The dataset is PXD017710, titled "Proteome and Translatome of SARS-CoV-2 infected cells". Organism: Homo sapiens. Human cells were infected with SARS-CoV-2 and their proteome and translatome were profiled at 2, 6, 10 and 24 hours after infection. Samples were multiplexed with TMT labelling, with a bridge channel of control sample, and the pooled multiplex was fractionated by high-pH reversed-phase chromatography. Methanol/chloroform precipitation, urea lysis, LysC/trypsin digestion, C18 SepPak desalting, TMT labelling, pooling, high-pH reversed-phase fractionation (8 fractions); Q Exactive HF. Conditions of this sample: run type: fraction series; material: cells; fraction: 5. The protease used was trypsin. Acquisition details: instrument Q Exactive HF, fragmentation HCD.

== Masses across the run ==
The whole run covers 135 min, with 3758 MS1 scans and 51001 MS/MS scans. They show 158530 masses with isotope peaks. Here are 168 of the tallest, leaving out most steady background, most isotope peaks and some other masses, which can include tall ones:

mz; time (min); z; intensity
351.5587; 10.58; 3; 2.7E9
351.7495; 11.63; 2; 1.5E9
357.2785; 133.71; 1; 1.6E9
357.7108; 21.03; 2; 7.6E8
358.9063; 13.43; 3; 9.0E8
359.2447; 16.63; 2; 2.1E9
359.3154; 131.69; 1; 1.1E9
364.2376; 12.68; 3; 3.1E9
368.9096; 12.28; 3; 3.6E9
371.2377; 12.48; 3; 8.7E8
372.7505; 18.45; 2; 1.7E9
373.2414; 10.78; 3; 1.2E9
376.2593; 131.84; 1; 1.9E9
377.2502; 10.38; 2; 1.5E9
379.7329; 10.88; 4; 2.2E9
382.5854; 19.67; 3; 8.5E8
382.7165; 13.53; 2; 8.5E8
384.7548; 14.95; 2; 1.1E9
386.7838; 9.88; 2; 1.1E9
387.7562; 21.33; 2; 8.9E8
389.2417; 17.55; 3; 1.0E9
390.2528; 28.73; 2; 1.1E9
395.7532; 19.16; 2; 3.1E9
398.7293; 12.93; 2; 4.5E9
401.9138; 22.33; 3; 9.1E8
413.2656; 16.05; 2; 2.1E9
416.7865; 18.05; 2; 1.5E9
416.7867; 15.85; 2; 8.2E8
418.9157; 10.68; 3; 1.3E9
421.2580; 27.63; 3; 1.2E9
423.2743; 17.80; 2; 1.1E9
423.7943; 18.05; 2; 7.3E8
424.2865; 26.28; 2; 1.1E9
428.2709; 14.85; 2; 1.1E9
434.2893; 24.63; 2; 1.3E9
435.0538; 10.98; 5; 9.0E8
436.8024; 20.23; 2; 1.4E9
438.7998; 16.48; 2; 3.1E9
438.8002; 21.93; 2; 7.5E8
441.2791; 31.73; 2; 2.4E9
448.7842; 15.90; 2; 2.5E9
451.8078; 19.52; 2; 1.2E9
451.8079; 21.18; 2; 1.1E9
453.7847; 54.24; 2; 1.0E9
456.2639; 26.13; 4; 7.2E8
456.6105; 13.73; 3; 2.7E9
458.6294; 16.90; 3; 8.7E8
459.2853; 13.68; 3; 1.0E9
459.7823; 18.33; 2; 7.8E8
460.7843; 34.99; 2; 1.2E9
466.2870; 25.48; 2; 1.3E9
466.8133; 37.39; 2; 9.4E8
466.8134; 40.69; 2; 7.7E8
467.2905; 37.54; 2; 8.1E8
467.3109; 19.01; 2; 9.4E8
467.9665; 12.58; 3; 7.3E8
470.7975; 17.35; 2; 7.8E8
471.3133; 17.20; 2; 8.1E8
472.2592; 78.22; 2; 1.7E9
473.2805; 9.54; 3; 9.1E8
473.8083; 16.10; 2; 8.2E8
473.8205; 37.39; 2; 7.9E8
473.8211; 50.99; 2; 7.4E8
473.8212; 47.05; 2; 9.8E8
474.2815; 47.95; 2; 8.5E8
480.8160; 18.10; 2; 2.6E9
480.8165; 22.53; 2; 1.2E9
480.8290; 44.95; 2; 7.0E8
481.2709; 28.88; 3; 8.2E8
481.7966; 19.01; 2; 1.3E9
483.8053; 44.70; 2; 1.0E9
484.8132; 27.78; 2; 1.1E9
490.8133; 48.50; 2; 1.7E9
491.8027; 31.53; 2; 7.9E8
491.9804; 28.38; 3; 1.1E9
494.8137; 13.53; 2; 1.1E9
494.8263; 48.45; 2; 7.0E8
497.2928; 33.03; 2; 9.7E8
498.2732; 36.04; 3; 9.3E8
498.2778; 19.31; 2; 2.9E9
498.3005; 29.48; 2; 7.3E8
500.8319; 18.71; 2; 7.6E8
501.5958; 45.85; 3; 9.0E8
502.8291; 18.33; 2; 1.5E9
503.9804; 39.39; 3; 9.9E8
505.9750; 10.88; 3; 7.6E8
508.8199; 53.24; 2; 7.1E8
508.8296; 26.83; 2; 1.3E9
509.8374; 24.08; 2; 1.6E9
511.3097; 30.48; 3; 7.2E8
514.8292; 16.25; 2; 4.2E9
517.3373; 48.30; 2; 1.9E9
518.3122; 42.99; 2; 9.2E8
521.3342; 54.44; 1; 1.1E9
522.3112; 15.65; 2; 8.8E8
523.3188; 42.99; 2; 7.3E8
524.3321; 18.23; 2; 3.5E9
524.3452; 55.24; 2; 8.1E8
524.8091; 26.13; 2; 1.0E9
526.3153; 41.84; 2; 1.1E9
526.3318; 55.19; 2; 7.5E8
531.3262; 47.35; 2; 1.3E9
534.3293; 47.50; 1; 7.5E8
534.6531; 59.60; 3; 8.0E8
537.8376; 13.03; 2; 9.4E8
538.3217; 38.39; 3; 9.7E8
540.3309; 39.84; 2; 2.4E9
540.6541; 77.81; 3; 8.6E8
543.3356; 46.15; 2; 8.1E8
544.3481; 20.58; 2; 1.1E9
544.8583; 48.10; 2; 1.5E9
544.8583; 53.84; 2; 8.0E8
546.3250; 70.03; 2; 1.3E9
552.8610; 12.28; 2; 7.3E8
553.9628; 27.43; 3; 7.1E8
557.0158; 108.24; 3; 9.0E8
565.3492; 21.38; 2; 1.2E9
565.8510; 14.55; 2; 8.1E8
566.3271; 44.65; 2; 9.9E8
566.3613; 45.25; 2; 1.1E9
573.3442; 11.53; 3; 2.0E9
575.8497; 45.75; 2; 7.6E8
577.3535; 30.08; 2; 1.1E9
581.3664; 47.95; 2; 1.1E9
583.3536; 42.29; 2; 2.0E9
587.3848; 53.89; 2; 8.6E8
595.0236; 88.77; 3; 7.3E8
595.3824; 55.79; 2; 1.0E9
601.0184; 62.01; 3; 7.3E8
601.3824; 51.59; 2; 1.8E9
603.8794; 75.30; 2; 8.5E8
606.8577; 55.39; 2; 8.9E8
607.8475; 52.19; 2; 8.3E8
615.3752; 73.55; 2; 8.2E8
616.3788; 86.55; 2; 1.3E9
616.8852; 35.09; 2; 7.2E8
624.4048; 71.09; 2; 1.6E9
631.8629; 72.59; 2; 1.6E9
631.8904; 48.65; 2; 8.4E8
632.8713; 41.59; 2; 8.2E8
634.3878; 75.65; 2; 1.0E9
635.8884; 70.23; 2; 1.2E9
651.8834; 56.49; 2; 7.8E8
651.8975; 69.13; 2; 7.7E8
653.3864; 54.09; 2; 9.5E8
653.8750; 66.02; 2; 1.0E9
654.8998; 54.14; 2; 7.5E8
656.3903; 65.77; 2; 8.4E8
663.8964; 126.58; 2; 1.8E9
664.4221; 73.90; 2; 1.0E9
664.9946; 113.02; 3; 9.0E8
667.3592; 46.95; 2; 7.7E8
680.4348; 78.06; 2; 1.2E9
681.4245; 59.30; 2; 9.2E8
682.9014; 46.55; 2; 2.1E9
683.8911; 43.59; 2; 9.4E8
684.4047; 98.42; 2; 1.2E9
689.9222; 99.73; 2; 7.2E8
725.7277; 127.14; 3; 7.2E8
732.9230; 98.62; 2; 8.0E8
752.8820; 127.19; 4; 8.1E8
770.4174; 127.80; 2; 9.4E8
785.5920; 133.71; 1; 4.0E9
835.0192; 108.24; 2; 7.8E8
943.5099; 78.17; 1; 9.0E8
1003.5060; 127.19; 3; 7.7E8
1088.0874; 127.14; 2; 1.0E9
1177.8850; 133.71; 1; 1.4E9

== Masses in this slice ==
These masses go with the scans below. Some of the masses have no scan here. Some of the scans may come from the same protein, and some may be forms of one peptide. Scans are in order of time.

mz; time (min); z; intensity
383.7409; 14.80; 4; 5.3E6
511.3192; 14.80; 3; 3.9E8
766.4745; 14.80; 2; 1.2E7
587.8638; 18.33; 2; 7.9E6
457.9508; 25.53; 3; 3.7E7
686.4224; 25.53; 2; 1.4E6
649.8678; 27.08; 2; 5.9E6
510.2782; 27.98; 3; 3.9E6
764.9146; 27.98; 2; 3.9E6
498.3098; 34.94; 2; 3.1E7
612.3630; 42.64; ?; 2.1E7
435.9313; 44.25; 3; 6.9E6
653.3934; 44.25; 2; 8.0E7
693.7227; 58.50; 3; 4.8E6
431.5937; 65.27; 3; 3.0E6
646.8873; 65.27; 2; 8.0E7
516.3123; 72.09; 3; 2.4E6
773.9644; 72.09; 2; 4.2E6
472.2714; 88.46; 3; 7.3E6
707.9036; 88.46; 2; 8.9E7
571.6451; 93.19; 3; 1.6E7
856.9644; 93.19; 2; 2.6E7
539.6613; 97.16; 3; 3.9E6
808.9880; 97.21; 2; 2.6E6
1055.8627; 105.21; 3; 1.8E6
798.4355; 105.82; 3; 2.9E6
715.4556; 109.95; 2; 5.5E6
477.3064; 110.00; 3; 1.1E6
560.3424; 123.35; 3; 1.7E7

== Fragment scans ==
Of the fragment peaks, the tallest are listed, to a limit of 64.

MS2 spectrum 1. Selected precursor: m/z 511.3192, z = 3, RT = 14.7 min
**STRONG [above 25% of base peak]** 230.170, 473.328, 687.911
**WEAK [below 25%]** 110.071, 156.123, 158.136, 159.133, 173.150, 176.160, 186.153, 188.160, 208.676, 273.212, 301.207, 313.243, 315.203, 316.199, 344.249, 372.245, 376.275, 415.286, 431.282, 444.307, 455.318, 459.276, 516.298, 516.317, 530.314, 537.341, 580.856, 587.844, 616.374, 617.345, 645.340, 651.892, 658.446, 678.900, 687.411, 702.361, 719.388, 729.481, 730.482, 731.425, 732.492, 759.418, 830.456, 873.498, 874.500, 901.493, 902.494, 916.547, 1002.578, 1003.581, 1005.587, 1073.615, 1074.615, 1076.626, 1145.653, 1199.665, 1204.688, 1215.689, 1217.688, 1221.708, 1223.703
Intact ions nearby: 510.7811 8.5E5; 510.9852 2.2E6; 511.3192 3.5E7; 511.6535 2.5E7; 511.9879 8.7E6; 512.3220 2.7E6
First choice: (+229.16)-AASGEGK(+229.16)PK(+229.16) [almost certain, 99%]
Protein: Histone H1.3 (H1-3, P16402)
Fragment assignments:
ion	m/z
y1	376.275
y2	473.328
y4^2	444.307
y6^2	537.341
y7^2	580.856
y8^2	616.374
b1	301.207
b2	372.245
b3	459.276
b4	516.298
b5	645.340
b6	702.361
b7^2	530.314
y2-H2O	455.318
a1	273.212
a2	344.249
a3	431.282
a5	617.345
whole tag	230.170

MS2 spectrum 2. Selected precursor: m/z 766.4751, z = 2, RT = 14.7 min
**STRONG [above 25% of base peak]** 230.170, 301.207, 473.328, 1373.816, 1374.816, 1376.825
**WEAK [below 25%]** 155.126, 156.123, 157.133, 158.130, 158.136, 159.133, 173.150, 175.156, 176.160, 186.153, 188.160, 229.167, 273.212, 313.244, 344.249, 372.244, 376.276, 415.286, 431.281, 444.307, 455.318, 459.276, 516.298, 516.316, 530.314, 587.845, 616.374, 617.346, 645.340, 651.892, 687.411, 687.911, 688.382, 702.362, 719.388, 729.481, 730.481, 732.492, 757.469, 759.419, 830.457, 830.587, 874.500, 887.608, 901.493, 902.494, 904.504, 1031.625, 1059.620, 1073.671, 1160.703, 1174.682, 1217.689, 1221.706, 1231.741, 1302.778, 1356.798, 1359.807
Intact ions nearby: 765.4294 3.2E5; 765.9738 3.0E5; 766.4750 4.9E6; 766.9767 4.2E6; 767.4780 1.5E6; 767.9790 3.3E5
Same neutral mass as scan 1, in a different charge state and at about the same time. The peaks in common include that scan's b4, b5, b6, b7^2, y1, y2, y4^2 and y8^2.
First choice: (+229.16)-AASGEGK(+229.16)PK(+229.16) [almost certain, 99%]
Protein: Histone H1.3 (H1-3, P16402)
Fragment assignments:
ion	m/z
y1	376.276
y2	473.328
y3	830.587
y4	887.608
y4^2	444.307
y6	1073.671
y7	1160.703
y8	1231.741
y8^2	616.374
b1	301.207
b2	372.244
b3	459.276
b4	516.298
b5	645.340
b6	702.362
b7	1059.620
b7^2	530.314
y2-H2O	455.318
a1	273.212
a2	344.249
a3	431.281
a5	617.346
a7	1031.625
prec-H2O^2	757.469
internal GK(+229.16)	415.286
whole tag	230.170

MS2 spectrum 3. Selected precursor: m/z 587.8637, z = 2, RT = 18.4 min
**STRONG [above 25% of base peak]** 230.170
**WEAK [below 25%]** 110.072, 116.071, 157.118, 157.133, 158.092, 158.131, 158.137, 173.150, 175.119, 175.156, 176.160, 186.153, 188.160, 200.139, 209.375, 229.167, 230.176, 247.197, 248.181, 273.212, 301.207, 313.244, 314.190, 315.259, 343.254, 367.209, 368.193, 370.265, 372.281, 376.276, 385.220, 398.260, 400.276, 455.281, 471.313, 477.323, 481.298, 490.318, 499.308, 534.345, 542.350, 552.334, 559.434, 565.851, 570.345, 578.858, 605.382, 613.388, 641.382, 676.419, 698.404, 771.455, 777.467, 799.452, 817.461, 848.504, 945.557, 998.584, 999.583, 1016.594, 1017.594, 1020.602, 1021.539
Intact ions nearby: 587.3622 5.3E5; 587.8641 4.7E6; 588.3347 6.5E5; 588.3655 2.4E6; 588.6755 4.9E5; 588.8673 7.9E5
First choice: (+229.16)-PATAAGTK(+229.16) [almost certain, 99%]
Protein: Histone H1.3 (H1-3, P16402)
Fragment assignments:
ion	m/z
y1	376.276
y2	477.323
y3	534.345
y4	605.382
y5	676.419
y6	777.467
y7	848.504
b2	398.260
b3	499.308
b4	570.345
b5	641.382
b6	698.404
b7	799.452
b3-H2O	481.298
b4-H2O	552.334
a2	370.265
a3	471.313
a4	542.350
a5	613.388
a7	771.455
prec-H2O^2	578.858
whole tag	230.170

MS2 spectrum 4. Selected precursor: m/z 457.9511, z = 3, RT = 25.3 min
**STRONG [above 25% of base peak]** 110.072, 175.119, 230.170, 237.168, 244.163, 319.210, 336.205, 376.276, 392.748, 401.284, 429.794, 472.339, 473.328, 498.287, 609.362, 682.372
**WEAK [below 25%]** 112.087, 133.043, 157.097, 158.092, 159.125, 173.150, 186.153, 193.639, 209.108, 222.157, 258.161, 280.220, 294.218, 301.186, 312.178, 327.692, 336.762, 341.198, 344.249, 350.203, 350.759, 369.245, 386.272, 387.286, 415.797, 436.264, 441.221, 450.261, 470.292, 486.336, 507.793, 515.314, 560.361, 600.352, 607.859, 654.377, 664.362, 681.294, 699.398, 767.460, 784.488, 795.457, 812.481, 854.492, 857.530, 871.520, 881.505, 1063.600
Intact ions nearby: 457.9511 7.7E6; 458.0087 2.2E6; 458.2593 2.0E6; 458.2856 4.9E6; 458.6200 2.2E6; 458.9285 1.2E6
First choice: (+229.16)-REPSLSPK(+229.16) [almost certain, 99%]
Protein: Complement decay-accelerating factor (CD55, P08174)
Fragment assignments:
ion	m/z
y1	376.276
y2	473.328
y2^2	237.168
y3	560.361
y6	857.530
b1	386.272
b1^2	193.639
b2	515.314
b2^2	258.161
b4	699.398
b4^2	350.203
b5	812.481
b6^2	450.261
b2-NH3	498.287
b4-NH3	682.372
b4-H2O^2	341.198
b5-NH3	795.457
b6-H2O	881.505
a5	784.488
immonium R-NH3	112.087
whole tag	230.170

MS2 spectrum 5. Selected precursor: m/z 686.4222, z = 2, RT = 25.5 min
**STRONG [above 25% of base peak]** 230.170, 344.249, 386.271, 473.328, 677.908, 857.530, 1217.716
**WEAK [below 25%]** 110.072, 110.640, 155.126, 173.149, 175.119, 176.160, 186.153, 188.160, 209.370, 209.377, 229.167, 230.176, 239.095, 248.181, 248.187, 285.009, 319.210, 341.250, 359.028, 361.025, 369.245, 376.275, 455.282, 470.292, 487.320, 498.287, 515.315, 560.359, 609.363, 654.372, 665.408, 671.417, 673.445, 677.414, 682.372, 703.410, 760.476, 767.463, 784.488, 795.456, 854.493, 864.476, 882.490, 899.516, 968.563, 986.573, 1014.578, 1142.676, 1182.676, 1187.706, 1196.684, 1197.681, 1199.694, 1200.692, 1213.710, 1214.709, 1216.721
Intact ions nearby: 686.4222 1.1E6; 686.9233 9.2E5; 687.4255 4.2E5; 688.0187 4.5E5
Same neutral mass as scan 4, in a different charge state and at about the same time. Shared peaks include scan 4's b1, b2, y1, y2, y3 and y6.
First choice: (+229.16)-REPSLSPK(+229.16) [almost certain, 99%]
Protein: Complement decay-accelerating factor (CD55, P08174)
Fragment assignments:
ion	m/z
y1	376.275
y2	473.328
y3	560.359
y4	673.445
y5	760.476
y6	857.530
y7	986.573
b1	386.271
b2	515.315
b6	899.516
y7-H2O	968.563
b2-NH3	498.287
b4-NH3	682.372
b5-NH3	795.456
b6-NH3	882.490
a2	487.320
prec-H2O^2	677.414
prec-NH3^2	677.908
whole tag	230.170

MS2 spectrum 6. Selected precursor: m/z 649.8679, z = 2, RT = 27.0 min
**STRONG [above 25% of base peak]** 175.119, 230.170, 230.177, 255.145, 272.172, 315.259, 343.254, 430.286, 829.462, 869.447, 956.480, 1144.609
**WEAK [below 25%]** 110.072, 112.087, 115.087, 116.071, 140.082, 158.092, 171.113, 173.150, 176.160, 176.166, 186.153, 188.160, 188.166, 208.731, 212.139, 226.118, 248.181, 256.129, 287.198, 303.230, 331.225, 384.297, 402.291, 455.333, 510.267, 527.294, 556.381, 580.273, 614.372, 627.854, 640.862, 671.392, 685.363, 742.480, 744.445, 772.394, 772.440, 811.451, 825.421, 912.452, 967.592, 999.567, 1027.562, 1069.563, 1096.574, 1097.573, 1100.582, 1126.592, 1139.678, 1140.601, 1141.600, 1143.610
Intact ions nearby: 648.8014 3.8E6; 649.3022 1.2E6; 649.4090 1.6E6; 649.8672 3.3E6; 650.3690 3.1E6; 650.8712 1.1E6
First choice: (+229.16)-LSPSGTGPTPR [almost certain, 99%]
Protein: Kelch domain-containing protein 4 (KLHDC4, Q8TBB5)
Fragment assignments:
ion	m/z
y1	175.119
y2	272.172
y5	527.294
y7	685.363
y8	772.394
y9	869.447
y10	956.480
b1	343.254
b2	430.286
b4	614.372
b5	671.392
b6	772.440
b7	829.462
b9	1027.562
y1-NH3	158.092
y2-NH3	255.145
y5-NH3	510.267
b7-H2O	811.451
a1	315.259
a2	402.291
a6	744.445
a9	999.567
prec-H2O^2	640.862
internal TGP	256.129
immonium R-NH3	112.087
whole tag	230.170

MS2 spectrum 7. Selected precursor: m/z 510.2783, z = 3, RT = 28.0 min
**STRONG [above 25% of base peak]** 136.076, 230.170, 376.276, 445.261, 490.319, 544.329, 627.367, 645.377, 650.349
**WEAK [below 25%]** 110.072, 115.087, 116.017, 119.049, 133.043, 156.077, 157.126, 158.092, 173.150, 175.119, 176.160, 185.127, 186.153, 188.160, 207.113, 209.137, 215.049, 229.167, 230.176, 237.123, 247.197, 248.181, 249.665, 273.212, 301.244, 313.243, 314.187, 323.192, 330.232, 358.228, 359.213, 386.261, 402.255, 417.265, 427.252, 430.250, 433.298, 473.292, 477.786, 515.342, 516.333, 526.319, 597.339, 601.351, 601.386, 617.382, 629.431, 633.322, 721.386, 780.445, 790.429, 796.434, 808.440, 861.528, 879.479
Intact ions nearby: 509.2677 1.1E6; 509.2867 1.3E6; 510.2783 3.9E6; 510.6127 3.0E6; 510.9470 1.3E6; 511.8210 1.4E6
First choice: (+229.16)-QSVTYAC(+57.02)NK(+229.16) [almost certain, 99%]
Protein: Complement decay-accelerating factor (CD55, P08174)
Fragment assignments:
ion	m/z
y1	376.276
y2	490.319
y3	650.349
y4	721.386
b1	358.228
b2	445.261
b3	544.329
b4	645.377
b5	808.440
b6	879.479
y2-NH3	473.292
y3-NH3	633.322
b2-H2O	427.252
b3-H2O	526.319
b4-H2O	627.367
b5-H2O	790.429
a1	330.232
a2	417.265
a3	516.333
a4	617.382
a5	780.445
immonium C(cam)	133.043
immonium Y	136.076
whole tag	230.170

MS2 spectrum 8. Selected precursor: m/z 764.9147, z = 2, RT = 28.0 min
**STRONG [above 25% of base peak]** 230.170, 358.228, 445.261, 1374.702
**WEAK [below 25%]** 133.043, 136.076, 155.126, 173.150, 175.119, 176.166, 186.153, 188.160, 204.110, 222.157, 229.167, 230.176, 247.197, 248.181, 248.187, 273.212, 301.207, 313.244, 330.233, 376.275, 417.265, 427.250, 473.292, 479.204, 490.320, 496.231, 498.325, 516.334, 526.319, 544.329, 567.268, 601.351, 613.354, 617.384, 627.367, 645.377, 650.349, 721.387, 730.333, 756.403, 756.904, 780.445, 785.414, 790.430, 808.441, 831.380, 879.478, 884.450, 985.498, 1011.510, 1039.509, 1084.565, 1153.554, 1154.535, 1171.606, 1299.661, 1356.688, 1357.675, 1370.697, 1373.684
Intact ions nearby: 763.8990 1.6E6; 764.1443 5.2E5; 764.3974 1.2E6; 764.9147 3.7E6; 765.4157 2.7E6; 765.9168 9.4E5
Same neutral mass as scan 7, at another charge and at about the same time. The peaks in common include scan 7's b3, b4, b5, b6, y1, y2, y3 and y4.
First choice: (+229.16)-QSVTYAC(+57.02)NK(+229.16) [almost certain, 99%]
Protein: Complement decay-accelerating factor (CD55, P08174)
Fragment assignments:
ion	m/z
y1	376.275
y2	490.320
y3	650.349
y4	721.387
y5	884.450
y6	985.498
y7	1084.565
y8	1171.606
b1	358.228
b2	445.261
b3	544.329
b4	645.377
b5	808.441
b6	879.478
b7	1039.509
b8	1153.554
y2-NH3	473.292
b2-H2O	427.250
b3-H2O	526.319
b4-H2O	627.367
b5-H2O	790.430
a1	330.233
a2	417.265
a3	516.334
a4	617.384
a5	780.445
a7	1011.510
prec-NH3^2	756.403
immonium C(cam)	133.043
immonium Y	136.076
whole tag	230.170
prec-NH3^2 M+1	756.904

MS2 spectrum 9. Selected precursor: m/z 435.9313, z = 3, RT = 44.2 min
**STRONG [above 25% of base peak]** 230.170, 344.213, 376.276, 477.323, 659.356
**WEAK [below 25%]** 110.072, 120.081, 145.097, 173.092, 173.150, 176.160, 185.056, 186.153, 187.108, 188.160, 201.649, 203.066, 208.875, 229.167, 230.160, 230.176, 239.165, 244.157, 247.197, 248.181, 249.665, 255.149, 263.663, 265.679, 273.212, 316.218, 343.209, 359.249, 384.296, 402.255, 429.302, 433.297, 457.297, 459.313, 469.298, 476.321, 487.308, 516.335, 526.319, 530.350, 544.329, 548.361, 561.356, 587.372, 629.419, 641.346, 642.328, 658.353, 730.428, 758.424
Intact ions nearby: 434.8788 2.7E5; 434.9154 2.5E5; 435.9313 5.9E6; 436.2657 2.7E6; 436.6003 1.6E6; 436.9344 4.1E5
First choice: (+229.16)-NLSDVATK(+229.16) [almost certain, 99%]
Protein: Junction plakoglobin (JUP, P14923)
Fragment assignments:
ion	m/z
y1	376.276
y2	477.323
y2^2	239.165
y3	548.361
b1	344.213
b2	457.297
b3	544.329
b4	659.356
b5	758.424
y1-NH3	359.249
y2-H2O	459.313
y2-H2O^2	230.160
y3-H2O	530.350
y3-H2O^2	265.679
y4-H2O	629.419
b3-H2O	526.319
b4-H2O	641.346
b4-NH3	642.328
a1	316.218
a2	429.302
a3	516.335
a5	730.428
internal AT-CO	145.097
internal AT	173.092
internal SD-H2O	185.056
internal SD	203.066
whole tag	230.170

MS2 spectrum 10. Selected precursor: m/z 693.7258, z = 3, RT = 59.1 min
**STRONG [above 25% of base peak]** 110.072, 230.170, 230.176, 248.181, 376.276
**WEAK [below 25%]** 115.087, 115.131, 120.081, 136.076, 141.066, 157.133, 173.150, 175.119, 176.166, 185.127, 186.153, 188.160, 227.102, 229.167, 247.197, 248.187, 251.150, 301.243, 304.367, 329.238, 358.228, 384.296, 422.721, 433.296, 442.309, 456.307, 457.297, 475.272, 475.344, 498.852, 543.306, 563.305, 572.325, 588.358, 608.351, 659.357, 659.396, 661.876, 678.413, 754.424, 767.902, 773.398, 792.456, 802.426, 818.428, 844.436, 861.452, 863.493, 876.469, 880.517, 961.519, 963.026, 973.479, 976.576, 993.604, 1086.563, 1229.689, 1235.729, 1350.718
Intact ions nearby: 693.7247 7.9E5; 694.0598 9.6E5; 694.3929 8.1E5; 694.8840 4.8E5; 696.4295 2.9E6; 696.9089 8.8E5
First choice: (+229.16)-VQDSNAEILANYRK(+229.16) [almost certain, 99%]
Protein: Uveal autoantigen with coiled-coil domains and ankyrin repeats (UACA, Q9BZF9)
Fragment assignments:
ion	m/z
y1	376.276
y5	880.517
y6	993.604
y8	1235.729
y11^2	754.424
b1	329.238
b2	457.297
b3	572.325
b4	659.357
b5	773.398
b6	844.436
b7	973.479
b8	1086.563
y3-NH3	678.413
y4-NH3	792.456
y5-NH3	863.493
y6-NH3	976.576
a1	301.243
immonium Y	136.076
whole tag	230.170

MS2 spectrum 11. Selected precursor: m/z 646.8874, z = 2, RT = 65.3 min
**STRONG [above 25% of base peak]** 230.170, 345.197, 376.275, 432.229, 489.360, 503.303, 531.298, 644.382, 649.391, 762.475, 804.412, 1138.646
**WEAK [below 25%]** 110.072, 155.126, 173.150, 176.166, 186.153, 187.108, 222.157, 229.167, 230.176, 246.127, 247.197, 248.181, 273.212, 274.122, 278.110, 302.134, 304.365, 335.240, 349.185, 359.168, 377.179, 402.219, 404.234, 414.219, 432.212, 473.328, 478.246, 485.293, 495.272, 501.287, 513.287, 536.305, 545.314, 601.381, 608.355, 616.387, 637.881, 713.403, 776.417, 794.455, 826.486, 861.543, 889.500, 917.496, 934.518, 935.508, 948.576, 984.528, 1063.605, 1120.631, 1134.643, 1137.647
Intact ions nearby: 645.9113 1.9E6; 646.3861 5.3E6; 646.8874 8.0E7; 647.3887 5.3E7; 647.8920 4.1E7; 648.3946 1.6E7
First choice: (+229.16)-DSVIC(+57.02)LK(+229.16) [almost certain, 99%]
Protein: Complement decay-accelerating factor (CD55, P08174)
Fragment assignments:
ion	m/z
y1	376.275
y2	489.360
y3	649.391
y4	762.475
y5	861.543
y6	948.576
b1	345.197
b2	432.229
b3	531.298
b4	644.382
b5	804.412
b6	917.496
b2-H2O	414.219
b3-H2O	513.287
a2	404.234
a3	503.303
a4	616.387
a5	776.417
a6	889.500
prec-H2O^2	637.881
internal SV	187.108
internal IC(+57.02)-CO	246.127
internal IC(+57.02)	274.122
whole tag	230.170

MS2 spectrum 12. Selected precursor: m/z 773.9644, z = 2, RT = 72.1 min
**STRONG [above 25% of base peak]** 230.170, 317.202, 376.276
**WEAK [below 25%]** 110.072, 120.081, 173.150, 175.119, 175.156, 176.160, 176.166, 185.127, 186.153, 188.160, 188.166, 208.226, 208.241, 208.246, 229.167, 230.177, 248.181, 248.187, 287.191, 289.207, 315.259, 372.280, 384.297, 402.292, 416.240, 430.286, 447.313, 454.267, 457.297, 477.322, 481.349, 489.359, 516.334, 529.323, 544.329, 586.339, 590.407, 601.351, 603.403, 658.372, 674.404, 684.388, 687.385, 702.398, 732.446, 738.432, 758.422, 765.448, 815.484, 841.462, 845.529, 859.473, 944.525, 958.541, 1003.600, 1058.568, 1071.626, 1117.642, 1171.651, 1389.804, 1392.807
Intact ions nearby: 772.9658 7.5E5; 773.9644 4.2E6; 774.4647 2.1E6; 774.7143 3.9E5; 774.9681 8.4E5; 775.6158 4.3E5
First choice: (+229.16)-SLNGTIENLK(+229.16) [almost certain, 99%]
Protein: Uveal autoantigen with coiled-coil domains and ankyrin repeats (UACA, Q9BZF9)
Fragment assignments:
ion	m/z
y1	376.276
y2	489.359
y3	603.403
y4	732.446
y5	845.529
y7	1003.600
y8	1117.642
b1	317.202
b2	430.286
b3	544.329
b4	601.351
b5	702.398
b6	815.484
b7	944.525
b8	1058.568
b9	1171.651
b5-H2O	684.388
a1	289.207
a2	402.292
a3	516.334
a5	674.404
prec-NH3^2	765.448
whole tag	230.170

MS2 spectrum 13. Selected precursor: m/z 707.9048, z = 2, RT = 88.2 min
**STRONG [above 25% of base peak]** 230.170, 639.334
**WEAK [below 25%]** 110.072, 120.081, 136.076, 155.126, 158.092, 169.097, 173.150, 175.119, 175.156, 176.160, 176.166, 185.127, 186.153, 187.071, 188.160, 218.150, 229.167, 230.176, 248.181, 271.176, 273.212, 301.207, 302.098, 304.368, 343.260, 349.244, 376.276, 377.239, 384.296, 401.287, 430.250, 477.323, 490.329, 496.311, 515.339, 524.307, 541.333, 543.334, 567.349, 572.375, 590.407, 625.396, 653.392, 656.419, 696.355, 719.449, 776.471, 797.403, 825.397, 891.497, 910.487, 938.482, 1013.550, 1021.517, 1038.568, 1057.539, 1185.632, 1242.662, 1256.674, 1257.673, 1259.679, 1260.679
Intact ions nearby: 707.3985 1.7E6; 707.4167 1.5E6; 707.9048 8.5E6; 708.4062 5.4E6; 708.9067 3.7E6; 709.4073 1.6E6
First choice: (+229.16)-FFDGELTK(+229.16) [almost certain, 99%]
Protein: Glucosamine-6-phosphate deaminase 1 (GNPDA1, P46926)
Fragment assignments:
ion	m/z
y1	376.276
y2	477.323
y3	590.407
y4	719.449
y5	776.471
y6	891.497
y7	1038.568
b1	377.239
b2	524.307
b3	639.334
b4	696.355
b5	825.397
b6	938.482
b7-H2O	1021.517
a1	349.244
a2	496.311
a5	797.403
a6	910.487
internal GE	187.071
internal DGE	302.098
immonium F	120.081
whole tag	230.170

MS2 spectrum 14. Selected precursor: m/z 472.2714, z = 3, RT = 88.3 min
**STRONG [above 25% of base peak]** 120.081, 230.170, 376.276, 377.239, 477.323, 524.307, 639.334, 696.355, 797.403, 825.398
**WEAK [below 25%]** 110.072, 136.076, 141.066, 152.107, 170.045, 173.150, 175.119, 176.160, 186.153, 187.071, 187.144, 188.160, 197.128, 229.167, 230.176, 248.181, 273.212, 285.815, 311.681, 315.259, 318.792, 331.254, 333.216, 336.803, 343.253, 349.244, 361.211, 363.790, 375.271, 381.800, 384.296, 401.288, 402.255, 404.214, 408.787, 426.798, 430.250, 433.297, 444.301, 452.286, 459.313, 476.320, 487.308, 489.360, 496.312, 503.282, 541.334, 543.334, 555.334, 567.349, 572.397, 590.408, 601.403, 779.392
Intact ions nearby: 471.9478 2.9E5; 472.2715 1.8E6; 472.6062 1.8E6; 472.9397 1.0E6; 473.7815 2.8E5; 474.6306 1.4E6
Same neutral mass as scan 13, at another charge and at about the same time. Shared peaks include scan 13's b1, b2, b3, b4, b5, y1, y2 and y3.
First choice: (+229.16)-FFDGELTK(+229.16) [almost certain, 99%]
Protein: Glucosamine-6-phosphate deaminase 1 (GNPDA1, P46926)
Fragment assignments:
ion	m/z
y1	376.276
y2	477.323
y3	590.408
b1	377.239
b2	524.307
b3	639.334
b4	696.355
b5	825.398
y2-H2O	459.313
y3-H2O	572.397
a1	349.244
a2	496.312
a5	797.403
internal GE	187.071
immonium F	120.081
whole tag	230.170

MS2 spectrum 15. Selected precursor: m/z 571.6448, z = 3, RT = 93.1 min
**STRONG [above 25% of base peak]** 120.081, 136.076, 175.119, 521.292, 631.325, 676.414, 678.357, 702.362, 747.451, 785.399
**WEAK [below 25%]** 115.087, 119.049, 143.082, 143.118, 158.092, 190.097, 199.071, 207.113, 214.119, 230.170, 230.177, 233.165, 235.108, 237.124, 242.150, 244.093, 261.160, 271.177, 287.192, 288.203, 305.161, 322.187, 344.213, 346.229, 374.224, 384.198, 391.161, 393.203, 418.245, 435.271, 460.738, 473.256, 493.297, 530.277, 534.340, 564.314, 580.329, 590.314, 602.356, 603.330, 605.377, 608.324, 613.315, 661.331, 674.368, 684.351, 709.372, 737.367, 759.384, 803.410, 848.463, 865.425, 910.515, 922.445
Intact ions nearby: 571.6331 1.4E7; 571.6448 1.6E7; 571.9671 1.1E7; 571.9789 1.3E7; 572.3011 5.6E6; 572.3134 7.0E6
First choice: (+229.16)-NEGTATYAAAVLFR [almost certain, 99%]
Protein: Junction plakoglobin (JUP, P14923)
Fragment assignments:
ion	m/z
y1	175.119
y2	322.187
y3	435.271
y4	534.340
y5	605.377
y6	676.414
y7	747.451
y8	910.515
b1	344.213
b2	473.256
b3	530.277
b4	631.325
b5	702.362
b6	803.410
y1-NH3	158.092
y2-NH3	305.161
y3-NH3	418.245
b4-H2O	613.315
b5-H2O	684.351
b6-H2O	785.399
a4	603.330
a5	674.368
internal AA-CO	115.087
internal AA	143.082
internal YA-CO	207.113
internal AAA	214.119
internal LF-CO	233.165
internal YA	235.108
internal AAV	242.150
internal LF	261.160
immonium F	120.081
immonium Y	136.076
whole tag	230.170
Likely co-fragmented peptide: (+229.16)-GSFSEQGINEFLR, charge 3, m/z 571.63; its peaks: y2 288.203, b2 374.224, b3 521.292, y4 564.314, b4 608.324, y5 678.357, b5 737.367, y7 848.463, b6 865.425, b7 922.445

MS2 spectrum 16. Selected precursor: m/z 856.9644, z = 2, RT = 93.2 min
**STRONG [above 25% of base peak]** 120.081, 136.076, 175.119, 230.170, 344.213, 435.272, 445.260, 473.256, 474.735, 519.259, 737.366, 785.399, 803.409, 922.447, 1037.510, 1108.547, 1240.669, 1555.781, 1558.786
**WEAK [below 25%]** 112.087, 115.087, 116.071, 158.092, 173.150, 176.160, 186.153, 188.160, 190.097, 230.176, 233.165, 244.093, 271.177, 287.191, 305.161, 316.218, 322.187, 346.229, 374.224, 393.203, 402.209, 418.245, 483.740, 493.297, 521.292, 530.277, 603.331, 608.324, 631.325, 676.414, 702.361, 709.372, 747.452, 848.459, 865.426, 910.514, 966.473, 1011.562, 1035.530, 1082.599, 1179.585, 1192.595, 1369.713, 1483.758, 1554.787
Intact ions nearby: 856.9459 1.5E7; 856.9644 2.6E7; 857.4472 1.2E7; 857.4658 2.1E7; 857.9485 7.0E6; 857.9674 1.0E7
The same neutral mass as scan 15, in a different charge state and at about the same time. Recurring here: scan 15's b5, b6, y1, y2, y3, y6, y7 and y8.
First choice: (+229.16)-NEGTATYAAAVLFR [almost certain, 99%]
Protein: Junction plakoglobin (JUP, P14923)
Fragment assignments:
ion	m/z
y1	175.119
y2	322.187
y3	435.272
y6	676.414
y7	747.452
y8	910.514
y9	1011.562
y10	1082.599
y12	1240.669
y13	1369.713
b1	344.213
b2	473.256
b3	530.277
b4	631.325
b5	702.361
b6	803.409
b7	966.473
b8	1037.510
b9	1108.547
b10	1179.585
y1-NH3	158.092
y2-NH3	305.161
y3-NH3	418.245
b6-H2O	785.399
a1	316.218
a2	445.260
a4	603.331
immonium R-NH3	112.087
immonium F	120.081
immonium Y	136.076
whole tag	230.170
Likely co-fragmented peptide: (+229.16)-GSFSEQGINEFLR, charge 2, m/z 856.95; its peaks: b2 374.224, b3 521.292, b4 608.324, b5 737.366, y7 848.459, b6 865.426, b7 922.447, b8 1035.530, y10 1192.595

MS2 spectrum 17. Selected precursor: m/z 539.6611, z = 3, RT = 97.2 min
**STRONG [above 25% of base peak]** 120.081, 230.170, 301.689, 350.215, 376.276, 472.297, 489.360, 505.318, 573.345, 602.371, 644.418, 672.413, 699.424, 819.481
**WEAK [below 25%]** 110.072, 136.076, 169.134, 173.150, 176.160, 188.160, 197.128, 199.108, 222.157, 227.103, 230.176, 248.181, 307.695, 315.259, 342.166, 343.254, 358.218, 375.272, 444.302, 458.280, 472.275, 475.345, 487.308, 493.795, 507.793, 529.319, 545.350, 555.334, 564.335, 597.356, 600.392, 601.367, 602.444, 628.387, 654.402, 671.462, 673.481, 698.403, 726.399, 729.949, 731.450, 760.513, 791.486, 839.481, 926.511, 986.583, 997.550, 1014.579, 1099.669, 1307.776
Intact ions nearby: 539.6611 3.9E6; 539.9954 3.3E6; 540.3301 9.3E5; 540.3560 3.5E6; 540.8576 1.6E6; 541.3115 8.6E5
First choice: (+229.16)-LETVFVPPEK(+229.16) [almost certain, 99%]
Protein: Uveal autoantigen with coiled-coil domains and ankyrin repeats (UACA, Q9BZF9)
Fragment assignments:
ion	m/z
y1	376.276
y2	505.318
y3	602.371
y3^2	301.689
y4	699.424
y4^2	350.215
b1	343.254
b2	472.297
b3	573.345
b4	672.413
b5	819.481
y2-H2O	487.308
y8-H2O^2	564.335
b3-H2O	555.334
b4-H2O	654.402
a1	315.259
a2	444.302
a3	545.350
a4	644.418
a5	791.486
internal VP-CO	169.134
internal VP	197.128
internal PE-CO	199.108
internal PE	227.103
immonium F	120.081
whole tag	230.170
Likely co-fragmented peptide: (+229.16)-IDREISAILK(+229.16), charge 3, m/z 539.34; its peaks: b2 458.280, y2 489.360, y3 602.444, y4 673.481, y5 760.513, b7 1014.579

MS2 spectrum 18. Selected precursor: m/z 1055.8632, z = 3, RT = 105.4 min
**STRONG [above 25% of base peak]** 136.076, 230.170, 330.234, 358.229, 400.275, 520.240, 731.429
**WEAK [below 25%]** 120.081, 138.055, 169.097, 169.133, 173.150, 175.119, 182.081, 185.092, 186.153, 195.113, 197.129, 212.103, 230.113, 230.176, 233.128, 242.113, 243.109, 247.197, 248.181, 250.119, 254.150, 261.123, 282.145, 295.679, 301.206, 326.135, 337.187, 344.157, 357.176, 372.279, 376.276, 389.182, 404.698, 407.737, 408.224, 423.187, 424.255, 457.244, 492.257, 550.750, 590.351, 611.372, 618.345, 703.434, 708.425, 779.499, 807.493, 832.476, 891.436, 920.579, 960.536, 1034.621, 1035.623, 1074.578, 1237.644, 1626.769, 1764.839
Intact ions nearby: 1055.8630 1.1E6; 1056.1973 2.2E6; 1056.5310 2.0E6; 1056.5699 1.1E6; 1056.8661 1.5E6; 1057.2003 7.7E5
First choice: (+229.16)-QPYITQNYFPVGTVVEYEC(+57.02)RPGYR [almost certain, 99%]
Protein: Complement decay-accelerating factor (CD55, P08174)
Fragment assignments:
ion	m/z
y1	175.119
y4	492.257
y6^2	404.698
y8^2	550.750
y15^2	891.436
b1	358.229
b3	618.345
b4	731.429
b5	832.476
b6	960.536
b7	1074.578
b8	1237.644
y15-NH3	1764.839
a1	330.234
a3	590.351
a4	703.434
internal PVG	254.150
internal TQN	344.157
internal ITQN	457.244
immonium F	120.081
immonium Y	136.076
whole tag	230.170

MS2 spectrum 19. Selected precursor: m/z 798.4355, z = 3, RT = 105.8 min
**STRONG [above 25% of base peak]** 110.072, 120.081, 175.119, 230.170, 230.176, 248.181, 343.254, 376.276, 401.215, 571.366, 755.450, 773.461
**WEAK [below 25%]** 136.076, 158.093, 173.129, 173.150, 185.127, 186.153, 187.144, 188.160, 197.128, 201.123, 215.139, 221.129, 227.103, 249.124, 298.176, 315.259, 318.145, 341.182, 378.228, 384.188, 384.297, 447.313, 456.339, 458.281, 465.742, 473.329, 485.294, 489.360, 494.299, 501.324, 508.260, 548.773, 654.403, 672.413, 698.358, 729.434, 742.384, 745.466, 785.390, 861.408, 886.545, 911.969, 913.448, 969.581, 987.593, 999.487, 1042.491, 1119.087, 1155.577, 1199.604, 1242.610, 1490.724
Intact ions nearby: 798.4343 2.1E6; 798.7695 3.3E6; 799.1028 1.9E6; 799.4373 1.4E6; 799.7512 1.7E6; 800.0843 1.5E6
First choice: (+229.16)-LLDTTITFSLEQSGTRPER [almost certain, 99%]
Protein: ER membrane protein complex subunit 1 (EMC1, Q8N766)
Fragment assignments:
ion	m/z
y1	175.119
y3	401.215
y8^2	465.742
y16^2	911.969
b1	343.254
b2	456.339
b3	571.366
b4	672.413
b5	773.461
b6	886.545
b7	987.593
y1-NH3	158.093
y3-NH3	384.188
y6-NH3	698.358
y7-NH3	785.390
y8-NH3	913.448
y9-NH3	1042.491
y10-NH3	1155.577
y11-NH3	1242.610
y13-NH3	1490.724
b4-H2O	654.403
b5-H2O	755.450
b7-H2O	969.581
a1	315.259
a5	745.466
internal SL-CO	173.129
internal TI-CO	187.144
internal TI-H2O	197.128
internal SL	201.123
internal TI	215.139
internal TF-CO	221.129
internal PE	227.103
internal TF	249.124
immonium F	120.081
whole tag	230.170

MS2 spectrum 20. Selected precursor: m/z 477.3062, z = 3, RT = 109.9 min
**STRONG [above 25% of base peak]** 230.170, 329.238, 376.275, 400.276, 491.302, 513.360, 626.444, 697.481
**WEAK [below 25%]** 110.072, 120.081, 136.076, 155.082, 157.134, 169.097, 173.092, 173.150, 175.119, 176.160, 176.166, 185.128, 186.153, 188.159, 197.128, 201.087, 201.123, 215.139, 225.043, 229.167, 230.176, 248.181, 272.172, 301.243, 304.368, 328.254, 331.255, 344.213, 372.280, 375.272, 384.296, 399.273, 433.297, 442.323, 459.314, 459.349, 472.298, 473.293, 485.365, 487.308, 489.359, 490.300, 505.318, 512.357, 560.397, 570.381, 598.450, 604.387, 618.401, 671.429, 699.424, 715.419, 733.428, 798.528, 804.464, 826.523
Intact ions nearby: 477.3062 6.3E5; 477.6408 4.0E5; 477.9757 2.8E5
First choice: (+229.16)-VAILAELDK(+229.16) [almost certain, 99%]
Protein: SOSS complex subunit C (INIP, Q9NRY2)
Fragment assignments:
ion	m/z
y1	376.275
y2	491.302
y3	604.387
y4	733.428
y5	804.464
y7^3	344.213
b1	329.238
b2	400.276
b3	513.360
b4	626.444
b5	697.481
b6	826.523
y2-H2O	473.293
y4-H2O	715.419
a1	301.243
a2	372.280
a3	485.365
a4	598.450
a6	798.528
internal AI-CO	157.134
internal AE-CO	173.092
internal AI	185.128
internal AE	201.087
whole tag	230.170

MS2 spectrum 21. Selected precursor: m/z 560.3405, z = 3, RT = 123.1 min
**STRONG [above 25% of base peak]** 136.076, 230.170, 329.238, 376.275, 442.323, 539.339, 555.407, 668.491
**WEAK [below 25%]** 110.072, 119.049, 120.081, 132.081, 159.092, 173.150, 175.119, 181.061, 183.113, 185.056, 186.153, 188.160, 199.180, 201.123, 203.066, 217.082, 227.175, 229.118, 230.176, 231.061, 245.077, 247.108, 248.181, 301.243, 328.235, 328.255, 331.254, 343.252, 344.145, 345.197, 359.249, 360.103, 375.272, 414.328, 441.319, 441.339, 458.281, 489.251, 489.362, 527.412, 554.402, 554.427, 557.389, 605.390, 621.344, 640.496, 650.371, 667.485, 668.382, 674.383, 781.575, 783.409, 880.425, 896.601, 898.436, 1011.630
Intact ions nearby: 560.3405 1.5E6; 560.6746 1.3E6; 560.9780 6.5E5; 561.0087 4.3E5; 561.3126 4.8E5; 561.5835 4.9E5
First choice: (+229.16)-VLLLIDDEYK(+229.16) [almost certain, 99%]
Protein: ER membrane protein complex subunit 1 (EMC1, Q8N766)
Fragment assignments:
ion	m/z
y1	376.275
y2	539.339
y3	668.382
y4	783.409
y5	898.436
b1	329.238
b2	442.323
b3	555.407
b4	668.491
b5	781.575
b6	896.601
b7	1011.630
y1-NH3	359.249
y3-H2O	650.371
y5-H2O	880.425
a1	301.243
a2	414.328
a3	527.412
a4	640.496
internal LL-CO	199.180
internal ID-CO	201.123
internal DD-CO	203.066
internal DE-CO	217.082
internal LL	227.175
internal ID	229.118
internal DD	231.061
internal DE	245.077
internal IDD	344.145
internal DDE	360.103
immonium Y	136.076
whole tag	230.170

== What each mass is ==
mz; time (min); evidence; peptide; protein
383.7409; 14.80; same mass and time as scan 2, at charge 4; (+229.16)-AASGEGK(+229.16)PK(+229.16); H1-3
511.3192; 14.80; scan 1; (+229.16)-AASGEGK(+229.16)PK(+229.16); H1-3
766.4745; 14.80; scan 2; (+229.16)-AASGEGK(+229.16)PK(+229.16); H1-3
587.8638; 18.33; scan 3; (+229.16)-PATAAGTK(+229.16); H1-3
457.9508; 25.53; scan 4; (+229.16)-REPSLSPK(+229.16); CD55
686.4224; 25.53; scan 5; (+229.16)-REPSLSPK(+229.16); CD55
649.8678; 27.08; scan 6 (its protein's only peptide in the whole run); (+229.16)-LSPSGTGPTPR; KLHDC4 (rests on one peptide)
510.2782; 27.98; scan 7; (+229.16)-QSVTYAC(+57.02)NK(+229.16); CD55
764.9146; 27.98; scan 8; (+229.16)-QSVTYAC(+57.02)NK(+229.16); CD55
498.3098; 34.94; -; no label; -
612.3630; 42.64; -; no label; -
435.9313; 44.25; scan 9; (+229.16)-NLSDVATK(+229.16); JUP
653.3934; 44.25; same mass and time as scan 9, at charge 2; (+229.16)-NLSDVATK(+229.16); JUP
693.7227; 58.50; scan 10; (+229.16)-VQDSNAEILANYRK(+229.16); UACA
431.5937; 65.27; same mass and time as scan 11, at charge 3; (+229.16)-DSVIC(+57.02)LK(+229.16); CD55
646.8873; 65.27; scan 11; (+229.16)-DSVIC(+57.02)LK(+229.16); CD55
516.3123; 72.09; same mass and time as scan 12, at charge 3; (+229.16)-SLNGTIENLK(+229.16); UACA
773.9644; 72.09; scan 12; (+229.16)-SLNGTIENLK(+229.16); UACA
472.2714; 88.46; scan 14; (+229.16)-FFDGELTK(+229.16); GNPDA1
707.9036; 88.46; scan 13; (+229.16)-FFDGELTK(+229.16); GNPDA1
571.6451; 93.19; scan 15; (+229.16)-NEGTATYAAAVLFR; JUP
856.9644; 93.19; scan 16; (+229.16)-NEGTATYAAAVLFR; JUP
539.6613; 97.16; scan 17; (+229.16)-LETVFVPPEK(+229.16); UACA
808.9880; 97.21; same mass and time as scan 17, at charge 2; (+229.16)-LETVFVPPEK(+229.16); UACA
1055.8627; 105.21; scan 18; (+229.16)-QPYITQNYFPVGTVVEYEC(+57.02)RPGYR; CD55
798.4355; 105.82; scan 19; (+229.16)-LLDTTITFSLEQSGTRPER; EMC1
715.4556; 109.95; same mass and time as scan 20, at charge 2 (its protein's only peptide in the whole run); (+229.16)-VAILAELDK(+229.16); INIP (rests on one peptide)
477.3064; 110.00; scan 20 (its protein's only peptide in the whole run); (+229.16)-VAILAELDK(+229.16); INIP (rests on one peptide)
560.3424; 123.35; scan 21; (+229.16)-VLLLIDDEYK(+229.16); EMC1

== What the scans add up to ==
- Scans 1, 2 and 3: 2 peptides of Histone H1.3 (H1-3, P16402). These scans cover residues 112-120 and 162-169 of its 221 residues.
- Scans 4, 5, 7, 8, 11 and 18: 4 peptides of Complement decay-accelerating factor (CD55, P08174). These scans cover residues 77-83, 111-142 and 247-255 of its 381 residues.
- Scans 9, 15 and 16: 2 peptides of Junction plakoglobin (JUP, P14923). These scans cover residues 378-385 and 638-651 of its 745 residues.
- Scans 10, 12 and 17: 3 peptides of Uveal autoantigen with coiled-coil domains and ankyrin repeats (UACA, Q9BZF9). These scans cover residues 799-808, 942-955 and 1123-1132 of its 1416 residues.
- Scans 19 and 21: 2 peptides of ER membrane protein complex subunit 1 (EMC1, Q8N766). These scans cover residues 386-404 and 639-648 of its 993 residues.